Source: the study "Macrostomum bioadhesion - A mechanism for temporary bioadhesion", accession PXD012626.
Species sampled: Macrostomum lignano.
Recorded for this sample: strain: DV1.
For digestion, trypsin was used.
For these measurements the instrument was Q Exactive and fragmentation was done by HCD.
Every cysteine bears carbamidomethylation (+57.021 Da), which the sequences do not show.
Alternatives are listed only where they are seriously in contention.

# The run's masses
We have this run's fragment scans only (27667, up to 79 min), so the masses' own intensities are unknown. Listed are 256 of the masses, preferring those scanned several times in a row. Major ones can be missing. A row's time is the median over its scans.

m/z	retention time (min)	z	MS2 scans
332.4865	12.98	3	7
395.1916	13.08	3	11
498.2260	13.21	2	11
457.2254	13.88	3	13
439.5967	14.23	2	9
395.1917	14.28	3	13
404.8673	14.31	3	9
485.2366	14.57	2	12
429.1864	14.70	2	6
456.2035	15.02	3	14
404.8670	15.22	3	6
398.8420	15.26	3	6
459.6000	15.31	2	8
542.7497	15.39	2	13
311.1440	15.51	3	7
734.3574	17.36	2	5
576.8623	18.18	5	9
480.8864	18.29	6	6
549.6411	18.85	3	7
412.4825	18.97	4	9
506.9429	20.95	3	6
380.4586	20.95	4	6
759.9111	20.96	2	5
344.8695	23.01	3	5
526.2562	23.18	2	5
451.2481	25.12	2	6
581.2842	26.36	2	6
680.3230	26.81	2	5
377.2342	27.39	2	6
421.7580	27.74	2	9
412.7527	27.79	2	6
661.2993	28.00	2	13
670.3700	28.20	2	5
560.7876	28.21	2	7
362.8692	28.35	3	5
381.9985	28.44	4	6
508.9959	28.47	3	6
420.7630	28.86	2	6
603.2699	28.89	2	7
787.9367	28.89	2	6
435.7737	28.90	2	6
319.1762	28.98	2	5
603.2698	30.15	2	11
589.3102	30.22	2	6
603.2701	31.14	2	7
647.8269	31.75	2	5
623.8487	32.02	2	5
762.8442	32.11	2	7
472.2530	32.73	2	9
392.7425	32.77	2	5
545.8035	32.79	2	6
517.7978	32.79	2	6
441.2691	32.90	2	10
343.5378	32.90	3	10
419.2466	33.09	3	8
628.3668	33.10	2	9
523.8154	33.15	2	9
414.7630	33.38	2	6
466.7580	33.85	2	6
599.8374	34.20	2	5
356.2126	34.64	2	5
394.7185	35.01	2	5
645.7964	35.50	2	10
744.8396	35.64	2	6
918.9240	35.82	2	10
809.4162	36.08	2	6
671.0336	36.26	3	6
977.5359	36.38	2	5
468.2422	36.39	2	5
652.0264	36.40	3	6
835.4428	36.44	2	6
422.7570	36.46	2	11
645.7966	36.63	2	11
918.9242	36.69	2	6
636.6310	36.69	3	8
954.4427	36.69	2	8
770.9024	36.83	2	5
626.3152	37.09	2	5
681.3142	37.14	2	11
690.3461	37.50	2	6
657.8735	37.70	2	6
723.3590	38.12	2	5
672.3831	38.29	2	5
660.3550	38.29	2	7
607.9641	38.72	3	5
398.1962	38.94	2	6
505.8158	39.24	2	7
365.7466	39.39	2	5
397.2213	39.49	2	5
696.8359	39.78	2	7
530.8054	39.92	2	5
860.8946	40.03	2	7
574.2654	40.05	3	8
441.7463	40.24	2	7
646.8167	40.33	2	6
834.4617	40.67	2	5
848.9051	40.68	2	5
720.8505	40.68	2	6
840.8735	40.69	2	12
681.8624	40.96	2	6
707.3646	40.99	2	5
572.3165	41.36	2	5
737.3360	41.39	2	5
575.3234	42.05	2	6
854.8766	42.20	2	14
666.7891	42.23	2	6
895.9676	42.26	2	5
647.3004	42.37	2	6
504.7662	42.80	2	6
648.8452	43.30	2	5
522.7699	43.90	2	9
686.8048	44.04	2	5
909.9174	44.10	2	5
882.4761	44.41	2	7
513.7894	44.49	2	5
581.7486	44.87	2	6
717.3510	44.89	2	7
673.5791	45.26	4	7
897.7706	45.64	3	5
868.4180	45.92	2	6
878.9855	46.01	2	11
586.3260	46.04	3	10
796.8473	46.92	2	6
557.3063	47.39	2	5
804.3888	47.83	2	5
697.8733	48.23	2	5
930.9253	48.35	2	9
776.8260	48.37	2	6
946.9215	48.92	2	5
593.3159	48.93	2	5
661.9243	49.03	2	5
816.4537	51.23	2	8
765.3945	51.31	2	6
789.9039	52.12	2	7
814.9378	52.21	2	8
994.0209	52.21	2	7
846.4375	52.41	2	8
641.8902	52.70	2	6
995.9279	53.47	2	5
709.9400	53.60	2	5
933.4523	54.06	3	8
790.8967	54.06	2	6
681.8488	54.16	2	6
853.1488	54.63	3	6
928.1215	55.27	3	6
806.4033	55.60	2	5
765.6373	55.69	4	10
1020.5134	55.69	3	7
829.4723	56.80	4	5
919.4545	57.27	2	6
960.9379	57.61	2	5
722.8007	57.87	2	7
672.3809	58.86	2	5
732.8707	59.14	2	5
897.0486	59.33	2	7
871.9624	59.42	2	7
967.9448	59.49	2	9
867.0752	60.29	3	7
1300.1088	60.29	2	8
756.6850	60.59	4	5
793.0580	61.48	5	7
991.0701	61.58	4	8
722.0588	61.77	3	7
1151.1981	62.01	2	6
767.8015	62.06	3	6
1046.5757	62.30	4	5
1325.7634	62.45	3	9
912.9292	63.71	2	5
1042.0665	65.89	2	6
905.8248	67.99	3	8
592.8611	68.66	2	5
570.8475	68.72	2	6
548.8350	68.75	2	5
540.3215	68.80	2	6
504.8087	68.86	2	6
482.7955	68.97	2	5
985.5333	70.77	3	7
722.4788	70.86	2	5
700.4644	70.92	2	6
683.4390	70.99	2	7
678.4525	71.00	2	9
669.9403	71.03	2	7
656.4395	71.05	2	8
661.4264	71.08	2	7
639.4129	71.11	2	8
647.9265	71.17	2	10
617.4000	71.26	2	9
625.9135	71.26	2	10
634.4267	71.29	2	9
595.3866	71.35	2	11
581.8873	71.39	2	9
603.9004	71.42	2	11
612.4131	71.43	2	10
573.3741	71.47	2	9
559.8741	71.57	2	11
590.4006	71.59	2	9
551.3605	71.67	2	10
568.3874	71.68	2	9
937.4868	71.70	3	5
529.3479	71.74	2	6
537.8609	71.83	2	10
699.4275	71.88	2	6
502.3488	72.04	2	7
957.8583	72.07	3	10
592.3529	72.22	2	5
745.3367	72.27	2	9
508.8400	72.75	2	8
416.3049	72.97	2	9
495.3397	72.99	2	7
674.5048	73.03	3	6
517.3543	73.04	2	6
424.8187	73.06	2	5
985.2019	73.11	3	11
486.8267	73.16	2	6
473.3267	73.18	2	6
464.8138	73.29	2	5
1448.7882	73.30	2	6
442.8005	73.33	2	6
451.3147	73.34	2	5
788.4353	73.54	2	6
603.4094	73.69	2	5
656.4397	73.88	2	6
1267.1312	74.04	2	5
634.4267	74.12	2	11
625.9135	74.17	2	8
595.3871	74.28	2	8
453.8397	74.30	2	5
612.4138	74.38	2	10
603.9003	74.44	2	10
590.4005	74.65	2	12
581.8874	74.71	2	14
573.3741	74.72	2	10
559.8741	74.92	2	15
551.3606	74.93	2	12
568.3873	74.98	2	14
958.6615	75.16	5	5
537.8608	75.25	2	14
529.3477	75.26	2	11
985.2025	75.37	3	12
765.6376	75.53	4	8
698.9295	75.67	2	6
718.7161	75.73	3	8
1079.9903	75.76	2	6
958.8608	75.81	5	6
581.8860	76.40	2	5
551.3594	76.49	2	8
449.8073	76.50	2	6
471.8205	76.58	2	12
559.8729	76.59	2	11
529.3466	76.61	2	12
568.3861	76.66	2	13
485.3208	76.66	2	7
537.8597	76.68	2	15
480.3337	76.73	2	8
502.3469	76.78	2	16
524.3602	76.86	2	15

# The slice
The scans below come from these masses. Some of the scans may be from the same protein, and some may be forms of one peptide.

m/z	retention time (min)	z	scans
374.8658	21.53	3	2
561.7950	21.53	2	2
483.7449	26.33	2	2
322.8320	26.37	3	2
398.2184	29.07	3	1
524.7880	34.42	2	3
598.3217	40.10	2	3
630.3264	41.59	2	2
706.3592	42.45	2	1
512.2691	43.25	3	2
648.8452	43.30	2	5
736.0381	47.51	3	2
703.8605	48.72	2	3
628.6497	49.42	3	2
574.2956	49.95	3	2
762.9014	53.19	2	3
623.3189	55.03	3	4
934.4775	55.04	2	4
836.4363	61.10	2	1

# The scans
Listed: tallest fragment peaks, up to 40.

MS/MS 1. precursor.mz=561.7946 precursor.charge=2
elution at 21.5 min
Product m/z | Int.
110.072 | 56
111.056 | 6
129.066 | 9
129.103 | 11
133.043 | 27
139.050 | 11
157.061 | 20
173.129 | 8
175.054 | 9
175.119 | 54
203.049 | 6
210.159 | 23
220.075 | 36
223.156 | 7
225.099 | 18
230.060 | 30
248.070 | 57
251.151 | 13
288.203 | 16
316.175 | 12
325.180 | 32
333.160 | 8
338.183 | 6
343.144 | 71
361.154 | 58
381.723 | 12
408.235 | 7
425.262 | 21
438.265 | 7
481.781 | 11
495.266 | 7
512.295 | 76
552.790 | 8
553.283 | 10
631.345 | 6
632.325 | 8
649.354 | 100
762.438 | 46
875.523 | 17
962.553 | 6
Ion assignments: 175.12 (y1), 288.20 (y2), 425.26 (y3), 512.30 (y4), 649.35 (y5), 325.18 (y5++), 762.44 (y6), 381.72 (y6++), 875.52 (y7), 438.27 (y7++), 962.55 (y8), 481.78 (y8++), 248.07 (b2), 361.15 (b3), 408.24 (y3-NH3), 495.27 (y4-NH3), 631.35 (y5-H2O), 632.33 (y5-NH3), 316.18 (y5-H2O++), 230.06 (b2-H2O), 343.14 (b3-H2O), 133.04 (a1), 220.08 (a2), 333.16 (a3), 552.79 (precursor-H2O++), 553.28 (precursor-NH3++), 223.16 (int(LH-CO)), 225.10 (int(HS)), 251.15 (int(LH)), 338.18 (int(LHS)), 110.07 (imm(H))
Possible sequences: {"CSLLHSHIR": "99%"}

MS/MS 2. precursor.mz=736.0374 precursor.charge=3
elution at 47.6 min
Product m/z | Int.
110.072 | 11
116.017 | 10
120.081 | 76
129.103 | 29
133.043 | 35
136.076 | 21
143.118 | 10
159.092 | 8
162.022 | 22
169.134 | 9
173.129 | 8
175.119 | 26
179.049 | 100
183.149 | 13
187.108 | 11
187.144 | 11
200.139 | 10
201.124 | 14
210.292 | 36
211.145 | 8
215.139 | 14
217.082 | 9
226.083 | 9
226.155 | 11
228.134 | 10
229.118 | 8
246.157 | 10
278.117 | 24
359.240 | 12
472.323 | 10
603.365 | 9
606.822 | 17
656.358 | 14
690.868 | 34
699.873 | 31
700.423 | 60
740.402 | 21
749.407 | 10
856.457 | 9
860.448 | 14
Ion assignments: 175.12 (y1), 246.16 (y2), 359.24 (y3), 472.32 (y4), 603.37 (y5), 700.42 (y6), 860.45 (y7), 226.16 (b2), 120.08 (imm(F)), 133.04 (imm(C(cam)))
Possible sequences: {"PKDLFSSISENQCPMLLAR": "90%"}

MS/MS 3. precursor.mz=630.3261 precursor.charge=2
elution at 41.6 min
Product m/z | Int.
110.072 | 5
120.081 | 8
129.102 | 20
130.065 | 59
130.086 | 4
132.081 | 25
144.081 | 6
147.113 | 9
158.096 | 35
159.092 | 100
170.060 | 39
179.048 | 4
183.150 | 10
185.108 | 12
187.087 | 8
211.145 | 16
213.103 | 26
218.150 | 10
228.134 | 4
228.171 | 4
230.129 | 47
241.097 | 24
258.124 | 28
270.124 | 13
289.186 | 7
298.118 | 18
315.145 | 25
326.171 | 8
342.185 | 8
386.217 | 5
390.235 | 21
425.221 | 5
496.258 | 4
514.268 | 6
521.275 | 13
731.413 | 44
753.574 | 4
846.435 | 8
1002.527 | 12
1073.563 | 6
Ion assignments: 147.11 (y1), 218.15 (y2), 289.19 (y3), 390.24 (y4), 521.28 (y5), 731.41 (y7), 846.44 (y8), 1002.53 (y10), 1073.56 (y11), 258.12 (b2), 315.15 (b3), 129.10 (y1-H2O), 130.09 (y1-NH3), 230.13 (a2), 183.15 (int(PL-CO)), 211.15 (int(PL)), 228.13 (int(AGV)), 326.17 (int(DPL)), 342.19 (int(PLM)), 514.27 (int(PLMTA)), 159.09 (imm(W))
Possible sequences: {"WAGVDPLMTAAK": "99%"}

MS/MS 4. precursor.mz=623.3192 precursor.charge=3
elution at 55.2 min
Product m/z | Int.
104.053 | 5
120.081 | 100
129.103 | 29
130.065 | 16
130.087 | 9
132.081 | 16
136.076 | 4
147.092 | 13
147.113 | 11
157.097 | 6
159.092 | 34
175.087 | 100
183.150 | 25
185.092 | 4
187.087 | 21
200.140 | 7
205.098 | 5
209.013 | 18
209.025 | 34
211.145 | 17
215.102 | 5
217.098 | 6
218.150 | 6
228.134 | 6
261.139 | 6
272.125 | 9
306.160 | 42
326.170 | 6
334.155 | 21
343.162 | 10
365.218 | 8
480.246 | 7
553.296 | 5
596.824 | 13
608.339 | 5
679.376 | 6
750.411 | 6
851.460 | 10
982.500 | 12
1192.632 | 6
Ion assignments: 147.11 (y1), 218.15 (y2), 365.22 (y3), 480.25 (y4), 608.34 (y5), 679.38 (y6), 750.41 (y7), 851.46 (y8), 982.50 (y9), 1192.63 (y11), 596.82 (y11++), 334.16 (b2), 129.10 (y1-H2O), 130.09 (y1-NH3), 200.14 (y2-H2O), 306.16 (a2), 157.10 (int(GV)), 183.15 (int(PL-CO)), 211.15 (int(PL)), 215.10 (int(VD)), 228.13 (int(AGV)), 272.13 (int(GVD)), 326.17 (int(DPL)), 343.16 (int(AGVD)), 104.05 (imm(M)), 120.08 (imm(F)), 159.09 (imm(W))
Possible sequences: {"FWAGVDPLMTAAKDFAK": "99%"}

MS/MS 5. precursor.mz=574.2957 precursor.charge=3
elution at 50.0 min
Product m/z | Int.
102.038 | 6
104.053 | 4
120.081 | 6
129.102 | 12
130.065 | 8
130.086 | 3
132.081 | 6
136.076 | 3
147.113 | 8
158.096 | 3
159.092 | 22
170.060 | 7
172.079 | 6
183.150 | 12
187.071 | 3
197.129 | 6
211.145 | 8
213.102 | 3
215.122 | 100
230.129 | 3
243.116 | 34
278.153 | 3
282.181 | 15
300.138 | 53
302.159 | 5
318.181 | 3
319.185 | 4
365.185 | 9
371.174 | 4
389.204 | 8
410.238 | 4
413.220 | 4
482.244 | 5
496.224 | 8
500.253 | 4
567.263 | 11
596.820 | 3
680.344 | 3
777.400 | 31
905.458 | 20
Ion assignments: 147.11 (y1), 596.82 (y11++), 129.10 (y1-H2O), 130.09 (y1-NH3), 230.13 (a2), 104.05 (imm(M)), 120.08 (imm(F)), 159.09 (imm(W))
Possible sequences: {"WAGVDPLMTAAKDFAK": "60%", "another sequence or form": "40%"}

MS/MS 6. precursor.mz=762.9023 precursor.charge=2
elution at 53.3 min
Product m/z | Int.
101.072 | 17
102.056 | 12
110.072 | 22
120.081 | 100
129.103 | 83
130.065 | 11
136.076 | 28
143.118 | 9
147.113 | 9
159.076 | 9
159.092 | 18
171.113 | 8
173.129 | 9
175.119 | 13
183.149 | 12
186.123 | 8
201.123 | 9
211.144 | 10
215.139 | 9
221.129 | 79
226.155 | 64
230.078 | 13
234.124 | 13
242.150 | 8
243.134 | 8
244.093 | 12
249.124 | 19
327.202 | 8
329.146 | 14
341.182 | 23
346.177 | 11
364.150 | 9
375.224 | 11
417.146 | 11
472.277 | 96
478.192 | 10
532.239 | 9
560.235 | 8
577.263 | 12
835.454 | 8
Ion assignments: 375.22 (y3), 472.28 (y4), 835.45 (y7), 249.12 (b2), 364.15 (b3), 478.19 (b4), 577.26 (b5), 560.24 (b5-NH3), 221.13 (a2), 173.13 (int(SI-CO)), 183.15 (int(IP-CO)), 201.12 (int(SI)), 211.14 (int(IP)), 226.16 (int(PK)), 230.08 (int(DN)), 327.20 (int(NVI)), 329.15 (int(DNV)), 341.18 (int(PKD)), 120.08 (imm(F)), 136.08 (imm(Y))
Possible sequences: {"TFDNVIYSIPKDL": "99%"}

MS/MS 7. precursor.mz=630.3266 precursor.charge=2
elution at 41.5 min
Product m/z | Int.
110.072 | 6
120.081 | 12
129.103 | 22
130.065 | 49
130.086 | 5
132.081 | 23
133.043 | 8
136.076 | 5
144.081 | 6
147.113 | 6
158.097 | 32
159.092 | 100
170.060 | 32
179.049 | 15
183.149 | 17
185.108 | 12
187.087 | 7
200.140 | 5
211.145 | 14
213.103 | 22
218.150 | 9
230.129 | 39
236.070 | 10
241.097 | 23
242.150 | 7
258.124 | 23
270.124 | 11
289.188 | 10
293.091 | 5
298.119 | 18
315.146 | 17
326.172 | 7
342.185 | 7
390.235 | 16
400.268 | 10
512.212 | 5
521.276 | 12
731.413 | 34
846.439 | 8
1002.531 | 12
The same precursor as scan 3 and at about the same time. The peaks in common include that scan's y1, y2, y3, y4, y5, y7, y8 and y10.
Ion assignments: 147.11 (y1), 218.15 (y2), 289.19 (y3), 390.24 (y4), 521.28 (y5), 731.41 (y7), 846.44 (y8), 1002.53 (y10), 258.12 (b2), 315.15 (b3), 129.10 (y1-H2O), 130.09 (y1-NH3), 200.14 (y2-H2O), 230.13 (a2), 183.15 (int(PL-CO)), 211.15 (int(PL)), 326.17 (int(DPL)), 342.19 (int(PLM)), 159.09 (imm(W))
Possible sequences: {"WAGVDPLMTAAK": "99%"}

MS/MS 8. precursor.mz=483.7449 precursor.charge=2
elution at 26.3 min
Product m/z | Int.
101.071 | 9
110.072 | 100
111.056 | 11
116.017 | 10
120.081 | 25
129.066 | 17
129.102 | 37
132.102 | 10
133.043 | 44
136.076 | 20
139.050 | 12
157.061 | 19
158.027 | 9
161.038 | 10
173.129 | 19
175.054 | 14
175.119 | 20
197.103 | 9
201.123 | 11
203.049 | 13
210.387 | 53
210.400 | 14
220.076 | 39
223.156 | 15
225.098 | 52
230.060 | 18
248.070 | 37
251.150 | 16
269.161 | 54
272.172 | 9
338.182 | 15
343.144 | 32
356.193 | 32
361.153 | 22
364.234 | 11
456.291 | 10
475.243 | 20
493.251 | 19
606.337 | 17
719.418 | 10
Against scan 1, the neutral mass is about 156.10 Da lighter. Recurring here: scan 1's b2 and b3. Moved by the same mass: scan 1's y2 to 132.10 (y1 here), y3 to 269.16 (y2 here), y4 to 356.19 (y3 here), y5 to 493.25 (y4 here), y6 to 606.34 (y5 here).
Ion assignments: 132.10 (y1), 269.16 (y2), 356.19 (y3), 493.25 (y4), 606.34 (y5), 719.42 (y6), 248.07 (b2), 361.15 (b3), 251.15 (y2-H2O), 338.18 (y3-H2O), 475.24 (y4-H2O), 230.06 (b2-H2O), 343.14 (b3-H2O), 133.04 (a1), 220.08 (a2), 173.13 (int(SL-CO)), 197.10 (int(HS-CO)), 201.12 (int(SL)), 225.10 (int(HS)), 364.23 (int(LLH)), 110.07 (imm(H))
Possible sequences: {"CSLLHSHI": "99%"}

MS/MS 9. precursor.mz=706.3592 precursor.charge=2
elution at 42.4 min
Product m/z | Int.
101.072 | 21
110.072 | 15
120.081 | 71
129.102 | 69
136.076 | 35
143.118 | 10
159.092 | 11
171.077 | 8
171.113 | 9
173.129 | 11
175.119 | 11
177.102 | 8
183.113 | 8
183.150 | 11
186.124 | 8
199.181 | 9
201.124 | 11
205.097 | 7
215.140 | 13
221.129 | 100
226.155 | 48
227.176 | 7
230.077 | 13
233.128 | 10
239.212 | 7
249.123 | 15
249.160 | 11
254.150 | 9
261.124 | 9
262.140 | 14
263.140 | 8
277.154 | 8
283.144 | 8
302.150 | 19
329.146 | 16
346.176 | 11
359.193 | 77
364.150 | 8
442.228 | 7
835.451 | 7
Ion assignments: 262.14 (y2), 359.19 (y3), 835.45 (y7), 249.12 (b2), 364.15 (b3), 221.13 (a2), 173.13 (int(SI-CO)), 183.11 (int(SI-H2O)), 201.12 (int(SI)), 226.16 (int(PK)), 230.08 (int(DN)), 249.16 (int(IY-CO)), 277.15 (int(IY)), 329.15 (int(DNV)), 442.23 (int(DNVI)), 120.08 (imm(F)), 136.08 (imm(Y))
Possible sequences: {"TFDNVIYSIPKD": "45%", "another sequence or form": "55%"}

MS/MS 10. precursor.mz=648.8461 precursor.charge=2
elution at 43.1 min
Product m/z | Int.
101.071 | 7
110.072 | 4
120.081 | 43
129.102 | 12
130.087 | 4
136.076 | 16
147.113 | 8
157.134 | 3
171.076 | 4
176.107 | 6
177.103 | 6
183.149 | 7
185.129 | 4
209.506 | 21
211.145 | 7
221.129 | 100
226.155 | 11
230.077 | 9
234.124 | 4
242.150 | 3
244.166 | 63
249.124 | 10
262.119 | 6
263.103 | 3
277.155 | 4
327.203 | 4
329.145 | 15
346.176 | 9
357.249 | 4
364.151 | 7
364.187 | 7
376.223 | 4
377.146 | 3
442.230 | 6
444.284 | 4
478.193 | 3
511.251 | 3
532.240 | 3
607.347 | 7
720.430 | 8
Compared with scan 6, the neutral mass is about 228.11 Da lighter. Shared peaks include that scan's b2, b3 and b4. Shifted by that mass: scan 6's y3 to 147.11 (y1 here), y4 to 244.17 (y2 here), y7 to 607.35 (y5 here).
Ion assignments: 147.11 (y1), 244.17 (y2), 357.25 (y3), 444.28 (y4), 607.35 (y5), 720.43 (y6), 249.12 (b2), 364.15 (b3), 478.19 (b4), 129.10 (y1-H2O), 130.09 (y1-NH3), 226.16 (y2-H2O), 221.13 (a2), 183.15 (int(IP-CO)), 211.15 (int(IP)), 230.08 (int(DN)), 263.10 (int(FD)), 277.16 (int(IY)), 327.20 (int(NVI)), 329.15 (int(DNV)), 346.18 (int(IYS-H2O)), 364.19 (int(IYS)), 376.22 (int(VIY)), 377.15 (int(FDN)), 442.23 (int(DNVI)), 120.08 (imm(F)), 136.08 (imm(Y))
Possible sequences: {"TFDNVIYSIPK": "99%"}

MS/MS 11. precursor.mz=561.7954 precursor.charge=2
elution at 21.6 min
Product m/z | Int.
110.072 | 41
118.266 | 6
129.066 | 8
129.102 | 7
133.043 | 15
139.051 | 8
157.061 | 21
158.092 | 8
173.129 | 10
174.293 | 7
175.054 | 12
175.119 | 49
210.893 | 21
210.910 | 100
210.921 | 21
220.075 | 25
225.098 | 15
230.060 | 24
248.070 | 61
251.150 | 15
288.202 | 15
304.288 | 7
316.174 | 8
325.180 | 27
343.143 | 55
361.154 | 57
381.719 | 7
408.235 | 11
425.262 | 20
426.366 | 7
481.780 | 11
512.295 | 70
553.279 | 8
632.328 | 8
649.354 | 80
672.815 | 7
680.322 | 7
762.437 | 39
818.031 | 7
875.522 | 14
The same precursor as scan 1 and at about the same time. The peaks in common include that scan's y3, y4, y5, y5++, y6, y6++, y7 and y8++.
Ion assignments: 175.12 (y1), 288.20 (y2), 425.26 (y3), 512.30 (y4), 649.35 (y5), 325.18 (y5++), 762.44 (y6), 381.72 (y6++), 875.52 (y7), 481.78 (y8++), 248.07 (b2), 361.15 (b3), 158.09 (y1-NH3), 408.24 (y3-NH3), 632.33 (y5-NH3), 316.17 (y5-H2O++), 230.06 (b2-H2O), 343.14 (b3-H2O), 680.32 (b6-H2O), 133.04 (a1), 220.08 (a2), 553.28 (precursor-NH3++), 225.10 (int(HS)), 251.15 (int(LH)), 110.07 (imm(H))
Possible sequences: {"CSLLHSHIR": "99%"}

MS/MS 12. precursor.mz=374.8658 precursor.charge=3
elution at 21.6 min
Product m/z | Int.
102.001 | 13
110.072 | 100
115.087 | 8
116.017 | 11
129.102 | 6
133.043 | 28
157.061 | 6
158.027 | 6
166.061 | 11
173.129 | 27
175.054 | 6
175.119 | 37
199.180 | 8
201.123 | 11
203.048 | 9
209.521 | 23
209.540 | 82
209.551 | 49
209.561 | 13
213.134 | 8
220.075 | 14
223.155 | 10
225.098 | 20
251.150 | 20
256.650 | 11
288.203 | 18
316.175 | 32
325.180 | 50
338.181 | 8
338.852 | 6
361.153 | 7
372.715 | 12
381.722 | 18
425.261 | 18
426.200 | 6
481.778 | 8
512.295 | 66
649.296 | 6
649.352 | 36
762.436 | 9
Same neutral mass as scan 11, in a different charge state and at about the same time. The peaks in common include scan 11's y2, y3, y4, y5, y5++, y6, y6++ and y8++.
Ion assignments: 175.12 (y1), 288.20 (y2), 425.26 (y3), 213.13 (y3++), 512.30 (y4), 256.65 (y4++), 649.35 (y5), 325.18 (y5++), 762.44 (y6), 381.72 (y6++), 481.78 (y8++), 361.15 (b3), 316.18 (y5-H2O++), 372.72 (y6-H2O++), 133.04 (a1), 220.08 (a2), 173.13 (int(SL-CO)), 201.12 (int(SL)), 223.16 (int(LH-CO)), 225.10 (int(HS)), 251.15 (int(LH)), 338.18 (int(LHS)), 110.07 (imm(H))
Possible sequences: {"CSLLHSHIR": "99%"}

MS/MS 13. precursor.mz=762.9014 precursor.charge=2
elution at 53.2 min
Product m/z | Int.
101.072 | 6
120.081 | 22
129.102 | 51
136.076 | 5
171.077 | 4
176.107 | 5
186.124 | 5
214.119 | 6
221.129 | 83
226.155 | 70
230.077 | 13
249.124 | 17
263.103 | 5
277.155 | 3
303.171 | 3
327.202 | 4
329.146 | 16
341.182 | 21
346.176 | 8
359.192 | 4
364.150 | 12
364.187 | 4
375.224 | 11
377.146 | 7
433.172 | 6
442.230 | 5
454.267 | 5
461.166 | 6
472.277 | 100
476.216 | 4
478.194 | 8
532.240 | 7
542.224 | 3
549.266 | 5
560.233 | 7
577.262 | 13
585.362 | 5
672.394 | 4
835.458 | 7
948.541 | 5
The same precursor as scan 6 and at about the same time. Shared peaks include that scan's b2, b3, b4, b5, y3, y4 and y7.
Ion assignments: 375.22 (y3), 472.28 (y4), 585.36 (y5), 672.39 (y6), 835.46 (y7), 948.54 (y8), 249.12 (b2), 364.15 (b3), 478.19 (b4), 577.26 (b5), 454.27 (y4-H2O), 461.17 (b4-NH3), 560.23 (b5-NH3), 221.13 (a2), 549.27 (a5), 186.12 (int(NV-CO)), 214.12 (int(NV)), 226.16 (int(PK)), 230.08 (int(DN)), 263.10 (int(FD)), 277.16 (int(IY)), 327.20 (int(NVI)), 329.15 (int(DNV)), 341.18 (int(PKD)), 346.18 (int(IYS-H2O)), 364.19 (int(IYS)), 377.15 (int(FDN)), 442.23 (int(DNVI)), 476.22 (int(FDNV)), 120.08 (imm(F)), 136.08 (imm(Y))
Possible sequences: {"TFDNVIYSIPKDL": "99%"}

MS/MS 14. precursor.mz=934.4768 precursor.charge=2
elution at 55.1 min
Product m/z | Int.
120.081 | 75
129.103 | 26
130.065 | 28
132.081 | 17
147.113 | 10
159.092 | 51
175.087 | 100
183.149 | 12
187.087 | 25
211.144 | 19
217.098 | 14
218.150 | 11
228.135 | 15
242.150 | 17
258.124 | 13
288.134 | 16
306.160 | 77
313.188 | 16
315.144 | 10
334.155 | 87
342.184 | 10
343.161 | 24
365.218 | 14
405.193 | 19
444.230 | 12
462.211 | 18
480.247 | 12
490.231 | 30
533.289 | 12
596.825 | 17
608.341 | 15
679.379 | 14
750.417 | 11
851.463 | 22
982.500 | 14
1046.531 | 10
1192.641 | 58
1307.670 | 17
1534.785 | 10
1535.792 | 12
The same neutral mass as scan 4, in a different charge state and at about the same time. The peaks in common include that scan's y4, y5, y6, y7, y8, y9, y11 and y11++.
Ion assignments: 147.11 (y1), 218.15 (y2), 365.22 (y3), 480.25 (y4), 608.34 (y5), 679.38 (y6), 750.42 (y7), 851.46 (y8), 982.50 (y9), 1192.64 (y11), 596.83 (y11++), 1307.67 (y12), 1534.79 (y15), 334.16 (b2), 405.19 (b3), 462.21 (b4), 129.10 (y1-H2O), 306.16 (a2), 183.15 (int(PL-CO)), 211.14 (int(PL)), 228.14 (int(AGV)), 258.12 (int(WA)), 315.14 (int(WAG)), 342.18 (int(PLM)), 343.16 (int(AGVD)), 120.08 (imm(F)), 159.09 (imm(W)), 1535.79 (y15 13C)
Possible sequences: {"FWAGVDPLMTAAKDFAK": "99%"}

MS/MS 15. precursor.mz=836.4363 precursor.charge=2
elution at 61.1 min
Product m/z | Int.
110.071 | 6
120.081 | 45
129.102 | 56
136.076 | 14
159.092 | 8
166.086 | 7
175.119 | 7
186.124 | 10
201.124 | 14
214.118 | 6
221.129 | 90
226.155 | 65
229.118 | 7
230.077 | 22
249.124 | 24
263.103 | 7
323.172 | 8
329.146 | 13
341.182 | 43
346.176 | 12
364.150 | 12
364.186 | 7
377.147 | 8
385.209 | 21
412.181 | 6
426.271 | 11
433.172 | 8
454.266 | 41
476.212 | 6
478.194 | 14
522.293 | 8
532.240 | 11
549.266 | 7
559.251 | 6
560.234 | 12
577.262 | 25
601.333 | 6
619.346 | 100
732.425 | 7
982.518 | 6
Against scan 6, this peptide measures about 147.07 Da heavier. The peaks in common include that scan's b2, b3, b4 and b5. Moved by the same mass: scan 6's y3 to 522.29 (y4 here), y4 to 619.35 (y5 here), y7 to 982.52 (y8 here).
Ion assignments: 166.09 (y1), 522.29 (y4), 619.35 (y5), 732.43 (y6), 982.52 (y8), 249.12 (b2), 364.15 (b3), 478.19 (b4), 577.26 (b5), 601.33 (y5-H2O), 559.25 (b5-H2O), 560.23 (b5-NH3), 221.13 (a2), 549.27 (a5), 186.12 (int(NV-CO)), 201.12 (int(SI)), 214.12 (int(NV)), 226.16 (int(PK)), 229.12 (int(DL)), 230.08 (int(DN)), 263.10 (int(FD)), 329.15 (int(DNV)), 341.18 (int(PKD)), 346.18 (int(IYS-H2O)), 364.19 (int(IYS)), 377.15 (int(FDN)), 426.27 (int(SIPK)), 454.27 (int(IPKD)), 476.21 (int(FDNV)), 120.08 (imm(F)), 136.08 (imm(Y))
Possible sequences: {"TFDNVIYSIPKDLF": "99%"}

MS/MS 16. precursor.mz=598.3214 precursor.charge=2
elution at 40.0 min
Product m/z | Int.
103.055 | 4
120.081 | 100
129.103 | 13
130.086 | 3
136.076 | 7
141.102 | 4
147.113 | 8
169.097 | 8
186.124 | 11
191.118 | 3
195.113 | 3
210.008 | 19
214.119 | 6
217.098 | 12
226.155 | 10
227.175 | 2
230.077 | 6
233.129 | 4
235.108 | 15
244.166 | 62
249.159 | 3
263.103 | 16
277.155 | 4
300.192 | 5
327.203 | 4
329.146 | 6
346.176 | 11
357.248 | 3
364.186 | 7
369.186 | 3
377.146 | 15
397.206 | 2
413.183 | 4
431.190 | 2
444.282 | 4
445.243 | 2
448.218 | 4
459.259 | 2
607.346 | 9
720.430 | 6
Against scan 10, this peptide measures about 101.05 Da lighter. The peaks in common include scan 10's y1, y2, y3, y4, y5 and y6. Moved by the same mass: that scan's b3 to 263.10 (b2 here), b4 to 377.15 (b3 here).
Ion assignments: 147.11 (y1), 244.17 (y2), 357.25 (y3), 444.28 (y4), 607.35 (y5), 720.43 (y6), 263.10 (b2), 377.15 (b3), 129.10 (y1-H2O), 130.09 (y1-NH3), 226.16 (y2-H2O), 235.11 (a2), 186.12 (int(NV-CO)), 214.12 (int(NV)), 230.08 (int(DN)), 249.16 (int(IY-CO)), 277.16 (int(IY)), 327.20 (int(NVI)), 329.15 (int(DNV)), 346.18 (int(IYS-H2O)), 364.19 (int(IYS)), 120.08 (imm(F)), 136.08 (imm(Y))
Possible sequences: {"FDNVIYSIPK": "99%"}

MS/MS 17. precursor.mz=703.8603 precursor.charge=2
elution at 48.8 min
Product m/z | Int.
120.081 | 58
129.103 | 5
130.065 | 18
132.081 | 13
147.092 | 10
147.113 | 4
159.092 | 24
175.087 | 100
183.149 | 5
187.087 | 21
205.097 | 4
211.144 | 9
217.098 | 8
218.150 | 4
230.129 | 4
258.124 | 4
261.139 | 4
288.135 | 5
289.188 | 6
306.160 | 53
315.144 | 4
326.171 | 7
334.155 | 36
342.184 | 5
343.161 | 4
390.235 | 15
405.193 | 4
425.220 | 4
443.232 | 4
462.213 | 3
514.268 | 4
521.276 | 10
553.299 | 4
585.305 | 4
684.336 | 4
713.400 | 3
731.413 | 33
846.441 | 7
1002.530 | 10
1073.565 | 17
Compared with scan 7, the neutral mass is about 147.07 Da heavier. Recurring here: scan 7's y1, y2, y3, y4, y5, y7, y8 and y10. Moved by the same mass: that scan's b2 to 405.19 (b3 here), b3 to 462.21 (b4 here).
Ion assignments: 147.11 (y1), 218.15 (y2), 289.19 (y3), 390.24 (y4), 521.28 (y5), 731.41 (y7), 846.44 (y8), 1002.53 (y10), 1073.57 (y11), 334.16 (b2), 405.19 (b3), 462.21 (b4), 129.10 (y1-H2O), 713.40 (y7-H2O), 306.16 (a2), 183.15 (int(PL-CO)), 211.14 (int(PL)), 230.13 (int(WA-CO)), 258.12 (int(WA)), 315.14 (int(WAG)), 326.17 (int(DPL)), 342.18 (int(PLM)), 343.16 (int(AGVD)), 443.23 (int(PLMT)), 514.27 (int(PLMTA)), 585.31 (int(PLMTAA)), 120.08 (imm(F)), 159.09 (imm(W))
Possible sequences: {"FWAGVDPLMTAAK": "99%"}

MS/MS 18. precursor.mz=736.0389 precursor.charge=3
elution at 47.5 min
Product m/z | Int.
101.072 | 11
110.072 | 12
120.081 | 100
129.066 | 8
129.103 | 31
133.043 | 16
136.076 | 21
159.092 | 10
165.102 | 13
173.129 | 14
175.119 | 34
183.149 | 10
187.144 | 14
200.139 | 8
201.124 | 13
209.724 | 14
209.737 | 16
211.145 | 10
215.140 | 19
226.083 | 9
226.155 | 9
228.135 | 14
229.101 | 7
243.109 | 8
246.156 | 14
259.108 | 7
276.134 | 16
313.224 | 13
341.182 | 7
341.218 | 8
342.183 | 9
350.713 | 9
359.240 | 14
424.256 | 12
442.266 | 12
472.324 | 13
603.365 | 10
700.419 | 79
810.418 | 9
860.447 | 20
Same precursor as scan 2 and at about the same time. The peaks in common include that scan's b2, y1, y2, y3, y4, y5, y6 and y7.
Ion assignments: 175.12 (y1), 246.16 (y2), 359.24 (y3), 472.32 (y4), 603.37 (y5), 700.42 (y6), 350.71 (y6++), 860.45 (y7), 226.16 (b2), 341.18 (b3), 173.13 (int(SI-CO)), 201.12 (int(SI)), 229.10 (int(PM)), 243.11 (int(NQ)), 342.18 (int(PML)), 101.07 (imm(Q)), 120.08 (imm(F)), 133.04 (imm(C(cam)))
Possible sequences: {"PKDLFSSISENQCPMLLAR": "99%"}

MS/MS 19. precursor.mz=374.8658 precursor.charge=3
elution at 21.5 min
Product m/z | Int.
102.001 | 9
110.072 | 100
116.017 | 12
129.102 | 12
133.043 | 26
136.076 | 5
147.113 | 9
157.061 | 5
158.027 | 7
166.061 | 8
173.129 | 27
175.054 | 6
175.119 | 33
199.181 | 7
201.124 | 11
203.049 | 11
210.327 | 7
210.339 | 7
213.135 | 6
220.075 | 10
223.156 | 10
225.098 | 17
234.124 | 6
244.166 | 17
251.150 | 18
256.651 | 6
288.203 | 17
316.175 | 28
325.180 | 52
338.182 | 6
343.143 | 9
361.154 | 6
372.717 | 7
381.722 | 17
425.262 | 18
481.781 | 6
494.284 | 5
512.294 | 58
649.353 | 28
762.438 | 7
Same precursor as scan 12 and at about the same time. The peaks in common include scan 12's y3++, y4, y4++, y5, y5++, y6, y6++ and y8++.
Ion assignments: 175.12 (y1), 288.20 (y2), 425.26 (y3), 213.14 (y3++), 512.29 (y4), 256.65 (y4++), 649.35 (y5), 325.18 (y5++), 762.44 (y6), 381.72 (y6++), 481.78 (y8++), 361.15 (b3), 494.28 (y4-H2O), 316.18 (y5-H2O++), 372.72 (y6-H2O++), 343.14 (b3-H2O), 133.04 (a1), 220.08 (a2), 173.13 (int(SL-CO)), 201.12 (int(SL)), 223.16 (int(LH-CO)), 225.10 (int(HS)), 251.15 (int(LH)), 338.18 (int(LHS)), 110.07 (imm(H))
Possible sequences: {"CSLLHSHIR": "99%"}

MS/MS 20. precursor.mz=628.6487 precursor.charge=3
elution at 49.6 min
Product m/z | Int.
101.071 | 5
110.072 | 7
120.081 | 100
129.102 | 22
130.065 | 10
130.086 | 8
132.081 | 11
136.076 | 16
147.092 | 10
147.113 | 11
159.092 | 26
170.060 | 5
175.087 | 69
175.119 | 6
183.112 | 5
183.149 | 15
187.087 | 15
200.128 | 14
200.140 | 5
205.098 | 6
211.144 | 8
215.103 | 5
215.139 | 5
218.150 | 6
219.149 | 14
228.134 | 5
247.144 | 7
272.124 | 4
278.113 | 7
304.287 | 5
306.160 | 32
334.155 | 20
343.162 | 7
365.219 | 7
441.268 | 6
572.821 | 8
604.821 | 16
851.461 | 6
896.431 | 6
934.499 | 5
Compared with scan 14, the neutral mass is about 15.99 Da heavier. The peaks in common include scan 14's b2, y1, y2, y3 and y8. Shifted by that mass, divided by the ion's charge: scan 14's y11++ to 604.82.
Ion assignments: 147.11 (y1), 218.15 (y2), 365.22 (y3), 183.11 (y3++), 851.46 (y8), 604.82 (y11++), 334.16 (b2), 129.10 (y1-H2O), 130.09 (y1-NH3), 200.14 (y2-H2O), 934.50 (y9-CH4SO), 572.82 (y11-CH4SO++), 306.16 (a2), 183.15 (int(PL-CO)), 211.14 (int(PL)), 215.10 (int(VD)), 228.13 (int(AGV)), 272.12 (int(GVD)), 343.16 (int(AGVD)), 120.08 (imm(F)), 159.09 (imm(W))
Possible sequences: {"FWAGVDPLM(ox)TAAKDFAK": "75%", "FWAGVDP(ox)LMTAAKDFAK": "5%", "another sequence or form": "20%"}
The site of the modification is ambiguous.

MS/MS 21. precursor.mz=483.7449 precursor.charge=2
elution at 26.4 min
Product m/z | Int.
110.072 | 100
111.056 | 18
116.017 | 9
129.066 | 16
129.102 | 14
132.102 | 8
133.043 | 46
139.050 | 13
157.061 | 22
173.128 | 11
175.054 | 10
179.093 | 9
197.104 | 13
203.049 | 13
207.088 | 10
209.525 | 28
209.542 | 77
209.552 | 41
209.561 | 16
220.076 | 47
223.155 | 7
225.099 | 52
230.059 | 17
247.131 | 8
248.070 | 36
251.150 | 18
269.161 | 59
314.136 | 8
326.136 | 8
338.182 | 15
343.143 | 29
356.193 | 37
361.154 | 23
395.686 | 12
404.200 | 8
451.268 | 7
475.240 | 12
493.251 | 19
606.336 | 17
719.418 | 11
The same precursor as scan 8 and at about the same time. Recurring here: scan 8's b2, b3, y1, y2, y3, y4, y5 and y6.
Ion assignments: 132.10 (y1), 269.16 (y2), 356.19 (y3), 493.25 (y4), 247.13 (y4++), 606.34 (y5), 719.42 (y6), 248.07 (b2), 361.15 (b3), 251.15 (y2-H2O), 338.18 (y3-H2O), 475.24 (y4-H2O), 230.06 (b2-H2O), 343.14 (b3-H2O), 133.04 (a1), 220.08 (a2), 197.10 (int(HS-CO)), 207.09 (int(HS-H2O)), 225.10 (int(HS)), 451.27 (int(SLLH)), 110.07 (imm(H))
Possible sequences: {"CSLLHSHI": "99%"}

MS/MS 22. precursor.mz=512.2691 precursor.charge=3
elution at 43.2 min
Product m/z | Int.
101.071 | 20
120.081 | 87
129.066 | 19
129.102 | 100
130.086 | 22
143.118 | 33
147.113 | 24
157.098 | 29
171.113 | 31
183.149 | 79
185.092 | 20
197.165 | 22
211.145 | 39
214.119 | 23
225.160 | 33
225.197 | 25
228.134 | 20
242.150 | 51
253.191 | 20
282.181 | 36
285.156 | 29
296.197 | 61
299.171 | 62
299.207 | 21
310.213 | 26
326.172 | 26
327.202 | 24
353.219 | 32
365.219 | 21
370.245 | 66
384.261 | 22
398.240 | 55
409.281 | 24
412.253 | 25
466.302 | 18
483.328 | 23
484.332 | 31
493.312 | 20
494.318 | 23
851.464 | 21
Compared with scan 4, this peptide measures about 333.15 Da lighter. Recurring here: that scan's y1, y3 and y8.
Ion assignments: 147.11 (y1), 365.22 (y3), 851.46 (y8), 129.07 (b2), 228.13 (b3), 129.10 (y1-H2O), 130.09 (y1-NH3), 101.07 (a2), 120.08 (imm(F))
Possible sequences: {"AGVDPLMTAAKDFAK": "75%", "another sequence or form": "25%"}

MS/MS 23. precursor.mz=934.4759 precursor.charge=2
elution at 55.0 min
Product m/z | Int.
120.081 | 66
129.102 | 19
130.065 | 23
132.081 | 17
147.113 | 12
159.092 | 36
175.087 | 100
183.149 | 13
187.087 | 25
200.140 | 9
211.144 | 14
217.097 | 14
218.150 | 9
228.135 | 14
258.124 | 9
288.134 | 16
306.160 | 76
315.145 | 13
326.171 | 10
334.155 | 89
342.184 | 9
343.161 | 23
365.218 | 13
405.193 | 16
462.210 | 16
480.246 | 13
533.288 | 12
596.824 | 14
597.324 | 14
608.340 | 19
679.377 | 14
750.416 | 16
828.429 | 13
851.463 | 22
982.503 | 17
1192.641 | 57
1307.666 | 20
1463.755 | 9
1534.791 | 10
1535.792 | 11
The same neutral mass as scan 4, in a different charge state and at about the same time. The peaks in common include that scan's y4, y5, y6, y7, y8, y9, y11 and y11++.
Ion assignments: 147.11 (y1), 218.15 (y2), 365.22 (y3), 480.25 (y4), 608.34 (y5), 679.38 (y6), 750.42 (y7), 851.46 (y8), 982.50 (y9), 1192.64 (y11), 596.82 (y11++), 1307.67 (y12), 1463.76 (y14), 1534.79 (y15), 334.16 (b2), 405.19 (b3), 462.21 (b4), 129.10 (y1-H2O), 200.14 (y2-H2O), 306.16 (a2), 183.15 (int(PL-CO)), 211.14 (int(PL)), 228.14 (int(AGV)), 258.12 (int(WA)), 315.15 (int(WAG)), 326.17 (int(DPL)), 342.18 (int(PLM)), 343.16 (int(AGVD)), 120.08 (imm(F)), 159.09 (imm(W)), 597.32 (y11++ 13C), 1535.79 (y15 13C)
Possible sequences: {"FWAGVDPLMTAAKDFAK": "99%"}

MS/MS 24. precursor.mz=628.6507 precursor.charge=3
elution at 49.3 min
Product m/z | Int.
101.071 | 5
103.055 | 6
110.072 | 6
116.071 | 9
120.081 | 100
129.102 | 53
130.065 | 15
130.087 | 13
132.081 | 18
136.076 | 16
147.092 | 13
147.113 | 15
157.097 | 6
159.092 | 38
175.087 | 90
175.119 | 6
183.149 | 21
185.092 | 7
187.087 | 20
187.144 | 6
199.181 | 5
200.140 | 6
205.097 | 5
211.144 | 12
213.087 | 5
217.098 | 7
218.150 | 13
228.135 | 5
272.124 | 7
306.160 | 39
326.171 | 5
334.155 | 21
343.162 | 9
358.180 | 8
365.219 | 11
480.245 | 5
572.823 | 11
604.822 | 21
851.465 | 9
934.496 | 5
Relative to scan 14, the neutral mass is about 15.99 Da heavier. Recurring here: that scan's b2, y1, y2, y3, y4 and y8. Moved by the same mass, divided by the ion's charge: scan 14's y11++ to 604.82.
Ion assignments: 147.11 (y1), 218.15 (y2), 365.22 (y3), 480.25 (y4), 851.47 (y8), 604.82 (y11++), 334.16 (b2), 129.10 (y1-H2O), 130.09 (y1-NH3), 200.14 (y2-H2O), 934.50 (y9-CH4SO), 572.82 (y11-CH4SO++), 306.16 (a2), 157.10 (int(GV)), 183.15 (int(PL-CO)), 185.09 (int(DP-CO)), 211.14 (int(PL)), 213.09 (int(DP)), 228.14 (int(AGV)), 272.12 (int(GVD)), 326.17 (int(DPL)), 343.16 (int(AGVD)), 358.18 (int(PLM(ox))), 120.08 (imm(F)), 159.09 (imm(W))
Possible sequences: {"FWAGVDPLM(ox)TAAKDFAK": "80%", "FWAGVDP(ox)LMTAAKDFAK": "5%"}
The site of the modification is ambiguous.

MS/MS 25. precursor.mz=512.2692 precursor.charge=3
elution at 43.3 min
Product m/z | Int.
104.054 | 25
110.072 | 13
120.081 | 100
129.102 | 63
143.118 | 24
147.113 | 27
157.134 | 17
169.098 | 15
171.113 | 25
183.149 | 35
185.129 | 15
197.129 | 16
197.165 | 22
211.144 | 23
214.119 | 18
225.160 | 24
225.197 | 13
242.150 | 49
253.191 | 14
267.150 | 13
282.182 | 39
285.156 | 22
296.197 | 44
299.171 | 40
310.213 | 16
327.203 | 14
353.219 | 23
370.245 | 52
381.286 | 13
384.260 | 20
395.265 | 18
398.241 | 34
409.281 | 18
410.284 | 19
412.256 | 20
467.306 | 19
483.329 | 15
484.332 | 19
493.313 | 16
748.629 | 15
Ion assignments: 147.11 (y1), 129.10 (y1-H2O), 104.05 (imm(M)), 120.08 (imm(F))
Possible sequences: {"AGVDPLMTAAKDFAK": "35%", "another sequence or form": "65%"}

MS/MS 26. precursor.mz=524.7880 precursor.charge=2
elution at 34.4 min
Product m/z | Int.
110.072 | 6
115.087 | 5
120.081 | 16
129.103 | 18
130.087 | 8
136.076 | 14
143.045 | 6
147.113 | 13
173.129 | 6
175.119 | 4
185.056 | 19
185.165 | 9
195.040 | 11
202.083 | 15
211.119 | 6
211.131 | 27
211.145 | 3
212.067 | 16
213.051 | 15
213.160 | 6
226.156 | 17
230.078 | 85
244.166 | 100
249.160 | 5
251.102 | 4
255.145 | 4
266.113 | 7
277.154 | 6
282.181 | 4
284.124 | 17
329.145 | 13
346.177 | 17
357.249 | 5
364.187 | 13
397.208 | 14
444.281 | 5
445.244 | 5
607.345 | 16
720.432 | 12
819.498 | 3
Compared with scan 16, this peptide measures about 147.07 Da lighter. Recurring here: that scan's y1, y2, y3, y4, y5 and y6. Shifted by that mass: scan 16's b3 to 230.08 (b2 here).
Ion assignments: 147.11 (y1), 244.17 (y2), 357.25 (y3), 444.28 (y4), 607.35 (y5), 720.43 (y6), 819.50 (y7), 230.08 (b2), 329.15 (b3), 129.10 (y1-H2O), 130.09 (y1-NH3), 226.16 (y2-H2O), 212.07 (b2-H2O), 213.05 (b2-NH3), 202.08 (a2), 185.17 (int(VI-CO)), 211.15 (int(IP)), 213.16 (int(VI)), 249.16 (int(IY-CO)), 251.10 (int(YS)), 277.15 (int(IY)), 346.18 (int(IYS-H2O)), 364.19 (int(IYS)), 136.08 (imm(Y))
Possible sequences: {"DNVIYSIPK": "99%"}

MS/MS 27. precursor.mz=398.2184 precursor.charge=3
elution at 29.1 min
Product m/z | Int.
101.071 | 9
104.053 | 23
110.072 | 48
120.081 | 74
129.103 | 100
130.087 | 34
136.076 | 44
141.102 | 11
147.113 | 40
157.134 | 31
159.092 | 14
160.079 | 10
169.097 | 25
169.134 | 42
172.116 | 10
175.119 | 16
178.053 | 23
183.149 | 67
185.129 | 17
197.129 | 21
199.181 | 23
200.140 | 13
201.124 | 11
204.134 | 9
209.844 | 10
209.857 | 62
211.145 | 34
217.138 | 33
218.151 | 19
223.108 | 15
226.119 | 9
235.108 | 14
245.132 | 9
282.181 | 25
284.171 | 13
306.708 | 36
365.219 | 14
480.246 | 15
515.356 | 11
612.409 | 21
Relative to scan 4, this peptide measures about 675.30 Da lighter. Shared peaks include scan 4's y1, y2, y3 and y4.
Ion assignments: 147.11 (y1), 218.15 (y2), 365.22 (y3), 480.25 (y4), 211.15 (b2), 129.10 (y1-H2O), 130.09 (y1-NH3), 200.14 (y2-H2O), 201.12 (y2-NH3), 183.15 (a2), 104.05 (imm(M)), 120.08 (imm(F))
Possible sequences: {"PLMTAAKDFAK": "99%"}

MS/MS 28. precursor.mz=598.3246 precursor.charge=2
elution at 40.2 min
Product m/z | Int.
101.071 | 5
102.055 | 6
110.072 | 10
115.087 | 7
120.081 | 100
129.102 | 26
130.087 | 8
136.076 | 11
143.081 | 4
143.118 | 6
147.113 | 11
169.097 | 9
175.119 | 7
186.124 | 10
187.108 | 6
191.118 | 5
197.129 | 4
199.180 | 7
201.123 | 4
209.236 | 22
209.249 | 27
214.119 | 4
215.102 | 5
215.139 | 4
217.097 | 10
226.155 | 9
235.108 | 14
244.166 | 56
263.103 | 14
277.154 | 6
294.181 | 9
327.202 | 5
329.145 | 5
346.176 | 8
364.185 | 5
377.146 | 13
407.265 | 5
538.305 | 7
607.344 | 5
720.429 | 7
The same precursor as scan 16 and at about the same time. Shared peaks include that scan's b2, b3, y1, y2, y5 and y6.
Ion assignments: 147.11 (y1), 244.17 (y2), 607.34 (y5), 720.43 (y6), 263.10 (b2), 377.15 (b3), 129.10 (y1-H2O), 130.09 (y1-NH3), 226.16 (y2-H2O), 235.11 (a2), 186.12 (int(NV-CO)), 201.12 (int(SI)), 214.12 (int(NV)), 277.15 (int(IY)), 327.20 (int(NVI)), 329.15 (int(DNV)), 346.18 (int(IYS-H2O)), 364.19 (int(IYS)), 120.08 (imm(F)), 136.08 (imm(Y))
Possible sequences: {"FDNVIYSIPK": "90%"}

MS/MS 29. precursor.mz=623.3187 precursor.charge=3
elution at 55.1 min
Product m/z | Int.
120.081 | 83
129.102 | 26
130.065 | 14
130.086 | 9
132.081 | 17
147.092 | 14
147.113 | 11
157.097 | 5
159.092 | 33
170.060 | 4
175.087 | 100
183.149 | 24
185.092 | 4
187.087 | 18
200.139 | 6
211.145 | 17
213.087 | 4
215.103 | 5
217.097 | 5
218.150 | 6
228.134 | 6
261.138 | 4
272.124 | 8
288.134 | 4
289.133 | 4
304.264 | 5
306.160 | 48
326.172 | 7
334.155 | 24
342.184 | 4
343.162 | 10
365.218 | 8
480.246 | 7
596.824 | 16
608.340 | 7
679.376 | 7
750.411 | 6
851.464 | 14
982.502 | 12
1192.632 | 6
The same precursor as scan 4 and at about the same time. The peaks in common include scan 4's y4, y5, y6, y7, y8, y9, y11 and y11++.
Ion assignments: 147.11 (y1), 218.15 (y2), 365.22 (y3), 480.25 (y4), 608.34 (y5), 679.38 (y6), 750.41 (y7), 851.46 (y8), 982.50 (y9), 1192.63 (y11), 596.82 (y11++), 334.16 (b2), 129.10 (y1-H2O), 130.09 (y1-NH3), 200.14 (y2-H2O), 306.16 (a2), 157.10 (int(GV)), 183.15 (int(PL-CO)), 185.09 (int(DP-CO)), 211.15 (int(PL)), 213.09 (int(DP)), 215.10 (int(VD)), 228.13 (int(AGV)), 272.12 (int(GVD)), 326.17 (int(DPL)), 342.18 (int(PLM)), 343.16 (int(AGVD)), 120.08 (imm(F)), 159.09 (imm(W))
Possible sequences: {"FWAGVDPLMTAAKDFAK": "99%"}

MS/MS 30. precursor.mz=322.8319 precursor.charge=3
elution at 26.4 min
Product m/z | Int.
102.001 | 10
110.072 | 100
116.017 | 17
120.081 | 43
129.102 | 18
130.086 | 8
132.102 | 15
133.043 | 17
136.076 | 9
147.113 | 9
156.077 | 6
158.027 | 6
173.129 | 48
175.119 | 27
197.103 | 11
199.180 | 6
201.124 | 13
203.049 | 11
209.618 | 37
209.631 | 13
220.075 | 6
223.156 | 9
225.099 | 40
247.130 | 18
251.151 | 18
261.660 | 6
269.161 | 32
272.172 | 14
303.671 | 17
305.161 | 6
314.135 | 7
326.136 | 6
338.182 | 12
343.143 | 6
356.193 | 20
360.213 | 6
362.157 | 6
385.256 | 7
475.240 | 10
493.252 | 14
The same neutral mass as scan 8, in a different charge state and at about the same time. The peaks in common include that scan's y1, y2, y3 and y4.
Ion assignments: 132.10 (y1), 269.16 (y2), 356.19 (y3), 493.25 (y4), 247.13 (y4++), 303.67 (y5++), 360.21 (y6++), 251.15 (y2-H2O), 338.18 (y3-H2O), 475.24 (y4-H2O), 343.14 (b3-H2O), 133.04 (a1), 220.08 (a2), 362.16 (int(HSH)), 110.07 (imm(H))
Possible sequences: {"CSLLHSHI": "99%"}

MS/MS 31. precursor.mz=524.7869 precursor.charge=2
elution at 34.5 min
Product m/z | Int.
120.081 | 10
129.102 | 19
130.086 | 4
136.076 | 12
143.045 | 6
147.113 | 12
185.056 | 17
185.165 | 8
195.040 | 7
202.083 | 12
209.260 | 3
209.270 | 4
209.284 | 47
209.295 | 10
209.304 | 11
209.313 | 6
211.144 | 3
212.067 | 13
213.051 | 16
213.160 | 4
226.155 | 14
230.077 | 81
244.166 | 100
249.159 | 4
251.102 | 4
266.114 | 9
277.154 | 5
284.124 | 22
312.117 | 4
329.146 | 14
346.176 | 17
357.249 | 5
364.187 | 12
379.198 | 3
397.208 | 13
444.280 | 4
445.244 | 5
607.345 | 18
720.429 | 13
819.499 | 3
The same precursor as scan 26 and at about the same time. Recurring here: scan 26's b3, y1, y2, y3, y4, y5, y6 and y7.
Ion assignments: 147.11 (y1), 244.17 (y2), 357.25 (y3), 444.28 (y4), 607.35 (y5), 720.43 (y6), 819.50 (y7), 230.08 (b2), 329.15 (b3), 129.10 (y1-H2O), 130.09 (y1-NH3), 226.16 (y2-H2O), 212.07 (b2-H2O), 213.05 (b2-NH3), 312.12 (b3-NH3), 202.08 (a2), 185.17 (int(VI-CO)), 211.14 (int(IP)), 213.16 (int(VI)), 249.16 (int(IY-CO)), 251.10 (int(YS)), 277.15 (int(IY)), 346.18 (int(IYS-H2O)), 364.19 (int(IYS)), 136.08 (imm(Y))
Possible sequences: {"DNVIYSIPK": "99%"}

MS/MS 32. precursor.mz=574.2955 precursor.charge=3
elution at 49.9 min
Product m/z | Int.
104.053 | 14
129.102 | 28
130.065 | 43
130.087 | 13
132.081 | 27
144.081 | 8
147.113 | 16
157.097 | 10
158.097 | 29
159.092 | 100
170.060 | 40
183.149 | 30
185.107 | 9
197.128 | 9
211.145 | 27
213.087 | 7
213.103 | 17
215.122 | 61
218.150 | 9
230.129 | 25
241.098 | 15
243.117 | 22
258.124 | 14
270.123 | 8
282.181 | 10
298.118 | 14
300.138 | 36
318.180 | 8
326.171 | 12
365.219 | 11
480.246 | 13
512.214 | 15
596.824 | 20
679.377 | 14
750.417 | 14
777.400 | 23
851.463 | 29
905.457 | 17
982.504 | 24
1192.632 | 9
Relative to scan 29, this peptide measures about 147.07 Da lighter. The peaks in common include that scan's y3, y4, y6, y7, y8, y9, y11 and y11++.
Ion assignments: 147.11 (y1), 218.15 (y2), 365.22 (y3), 480.25 (y4), 679.38 (y6), 750.42 (y7), 851.46 (y8), 982.50 (y9), 1192.63 (y11), 596.82 (y11++), 258.12 (b2), 129.10 (y1-H2O), 130.09 (y1-NH3), 230.13 (a2), 326.17 (int(DPL)), 104.05 (imm(M)), 159.09 (imm(W))
Possible sequences: {"WAGVDPLMTAAKDFAK": "99%"}

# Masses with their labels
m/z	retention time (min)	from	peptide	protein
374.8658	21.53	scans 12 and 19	CSLLHSHIR	VWFD domain-containing protein (A0A1I8JE62)
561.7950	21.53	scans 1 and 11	CSLLHSHIR	VWFD domain-containing protein (A0A1I8JE62)
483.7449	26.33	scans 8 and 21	CSLLHSHI	VWFD domain-containing protein (A0A1I8JE62)
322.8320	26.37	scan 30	CSLLHSHI	VWFD domain-containing protein (A0A1I8JE62)
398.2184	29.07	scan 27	PLMTAAKDFAK	VWFD domain-containing protein (A0A1I8JE62)
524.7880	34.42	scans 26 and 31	DNVIYSIPK	VWFD domain-containing protein (A0A1I8JE62)
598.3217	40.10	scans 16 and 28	FDNVIYSIPK	VWFD domain-containing protein (A0A1I8JE62)
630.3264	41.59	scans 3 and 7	WAGVDPLMTAAK	VWFD domain-containing protein (A0A1I8JE62)
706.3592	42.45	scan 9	TFDNVIYSIPKD (only a guess)	VWFD domain-containing protein (A0A1I8JE62), if the peptide is right
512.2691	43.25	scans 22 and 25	AGVDPLMTAAKDFAK (uncertain)	VWFD domain-containing protein (A0A1I8JE62), if the peptide is right
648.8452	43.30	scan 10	TFDNVIYSIPK	VWFD domain-containing protein (A0A1I8JE62)
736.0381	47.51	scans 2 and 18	PKDLFSSISENQCPMLLAR	VWFD domain-containing protein (A0A1I8JE62)
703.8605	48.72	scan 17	FWAGVDPLMTAAK	VWFD domain-containing protein (A0A1I8JE62)
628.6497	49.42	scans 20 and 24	FWAGVDPLM(ox)TAAKDFAK (site uncertain)	VWFD domain-containing protein (A0A1I8JE62)
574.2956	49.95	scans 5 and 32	WAGVDPLMTAAKDFAK	VWFD domain-containing protein (A0A1I8JE62)
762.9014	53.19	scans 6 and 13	TFDNVIYSIPKDL	VWFD domain-containing protein (A0A1I8JE62)
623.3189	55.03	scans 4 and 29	FWAGVDPLMTAAKDFAK	VWFD domain-containing protein (A0A1I8JE62)
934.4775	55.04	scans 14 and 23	FWAGVDPLMTAAKDFAK	VWFD domain-containing protein (A0A1I8JE62)
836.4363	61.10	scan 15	TFDNVIYSIPKDLF	VWFD domain-containing protein (A0A1I8JE62)

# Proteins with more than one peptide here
- Scans 1, 2, 3, 4, 6, 7, 8, 10, 11, 12, 13, 14, 15, 16, 17, 18, 19, 20, 21, 23, 24, 26, 27, 28, 29, 30, 31 and 32: 13 peptides of VWFD domain-containing protein (A0A1I8JE62). These scans cover residues 1411-1427 and 1433-1469 of its 2081 residues. Scans 5, 9, 22 and 25 may belong here too.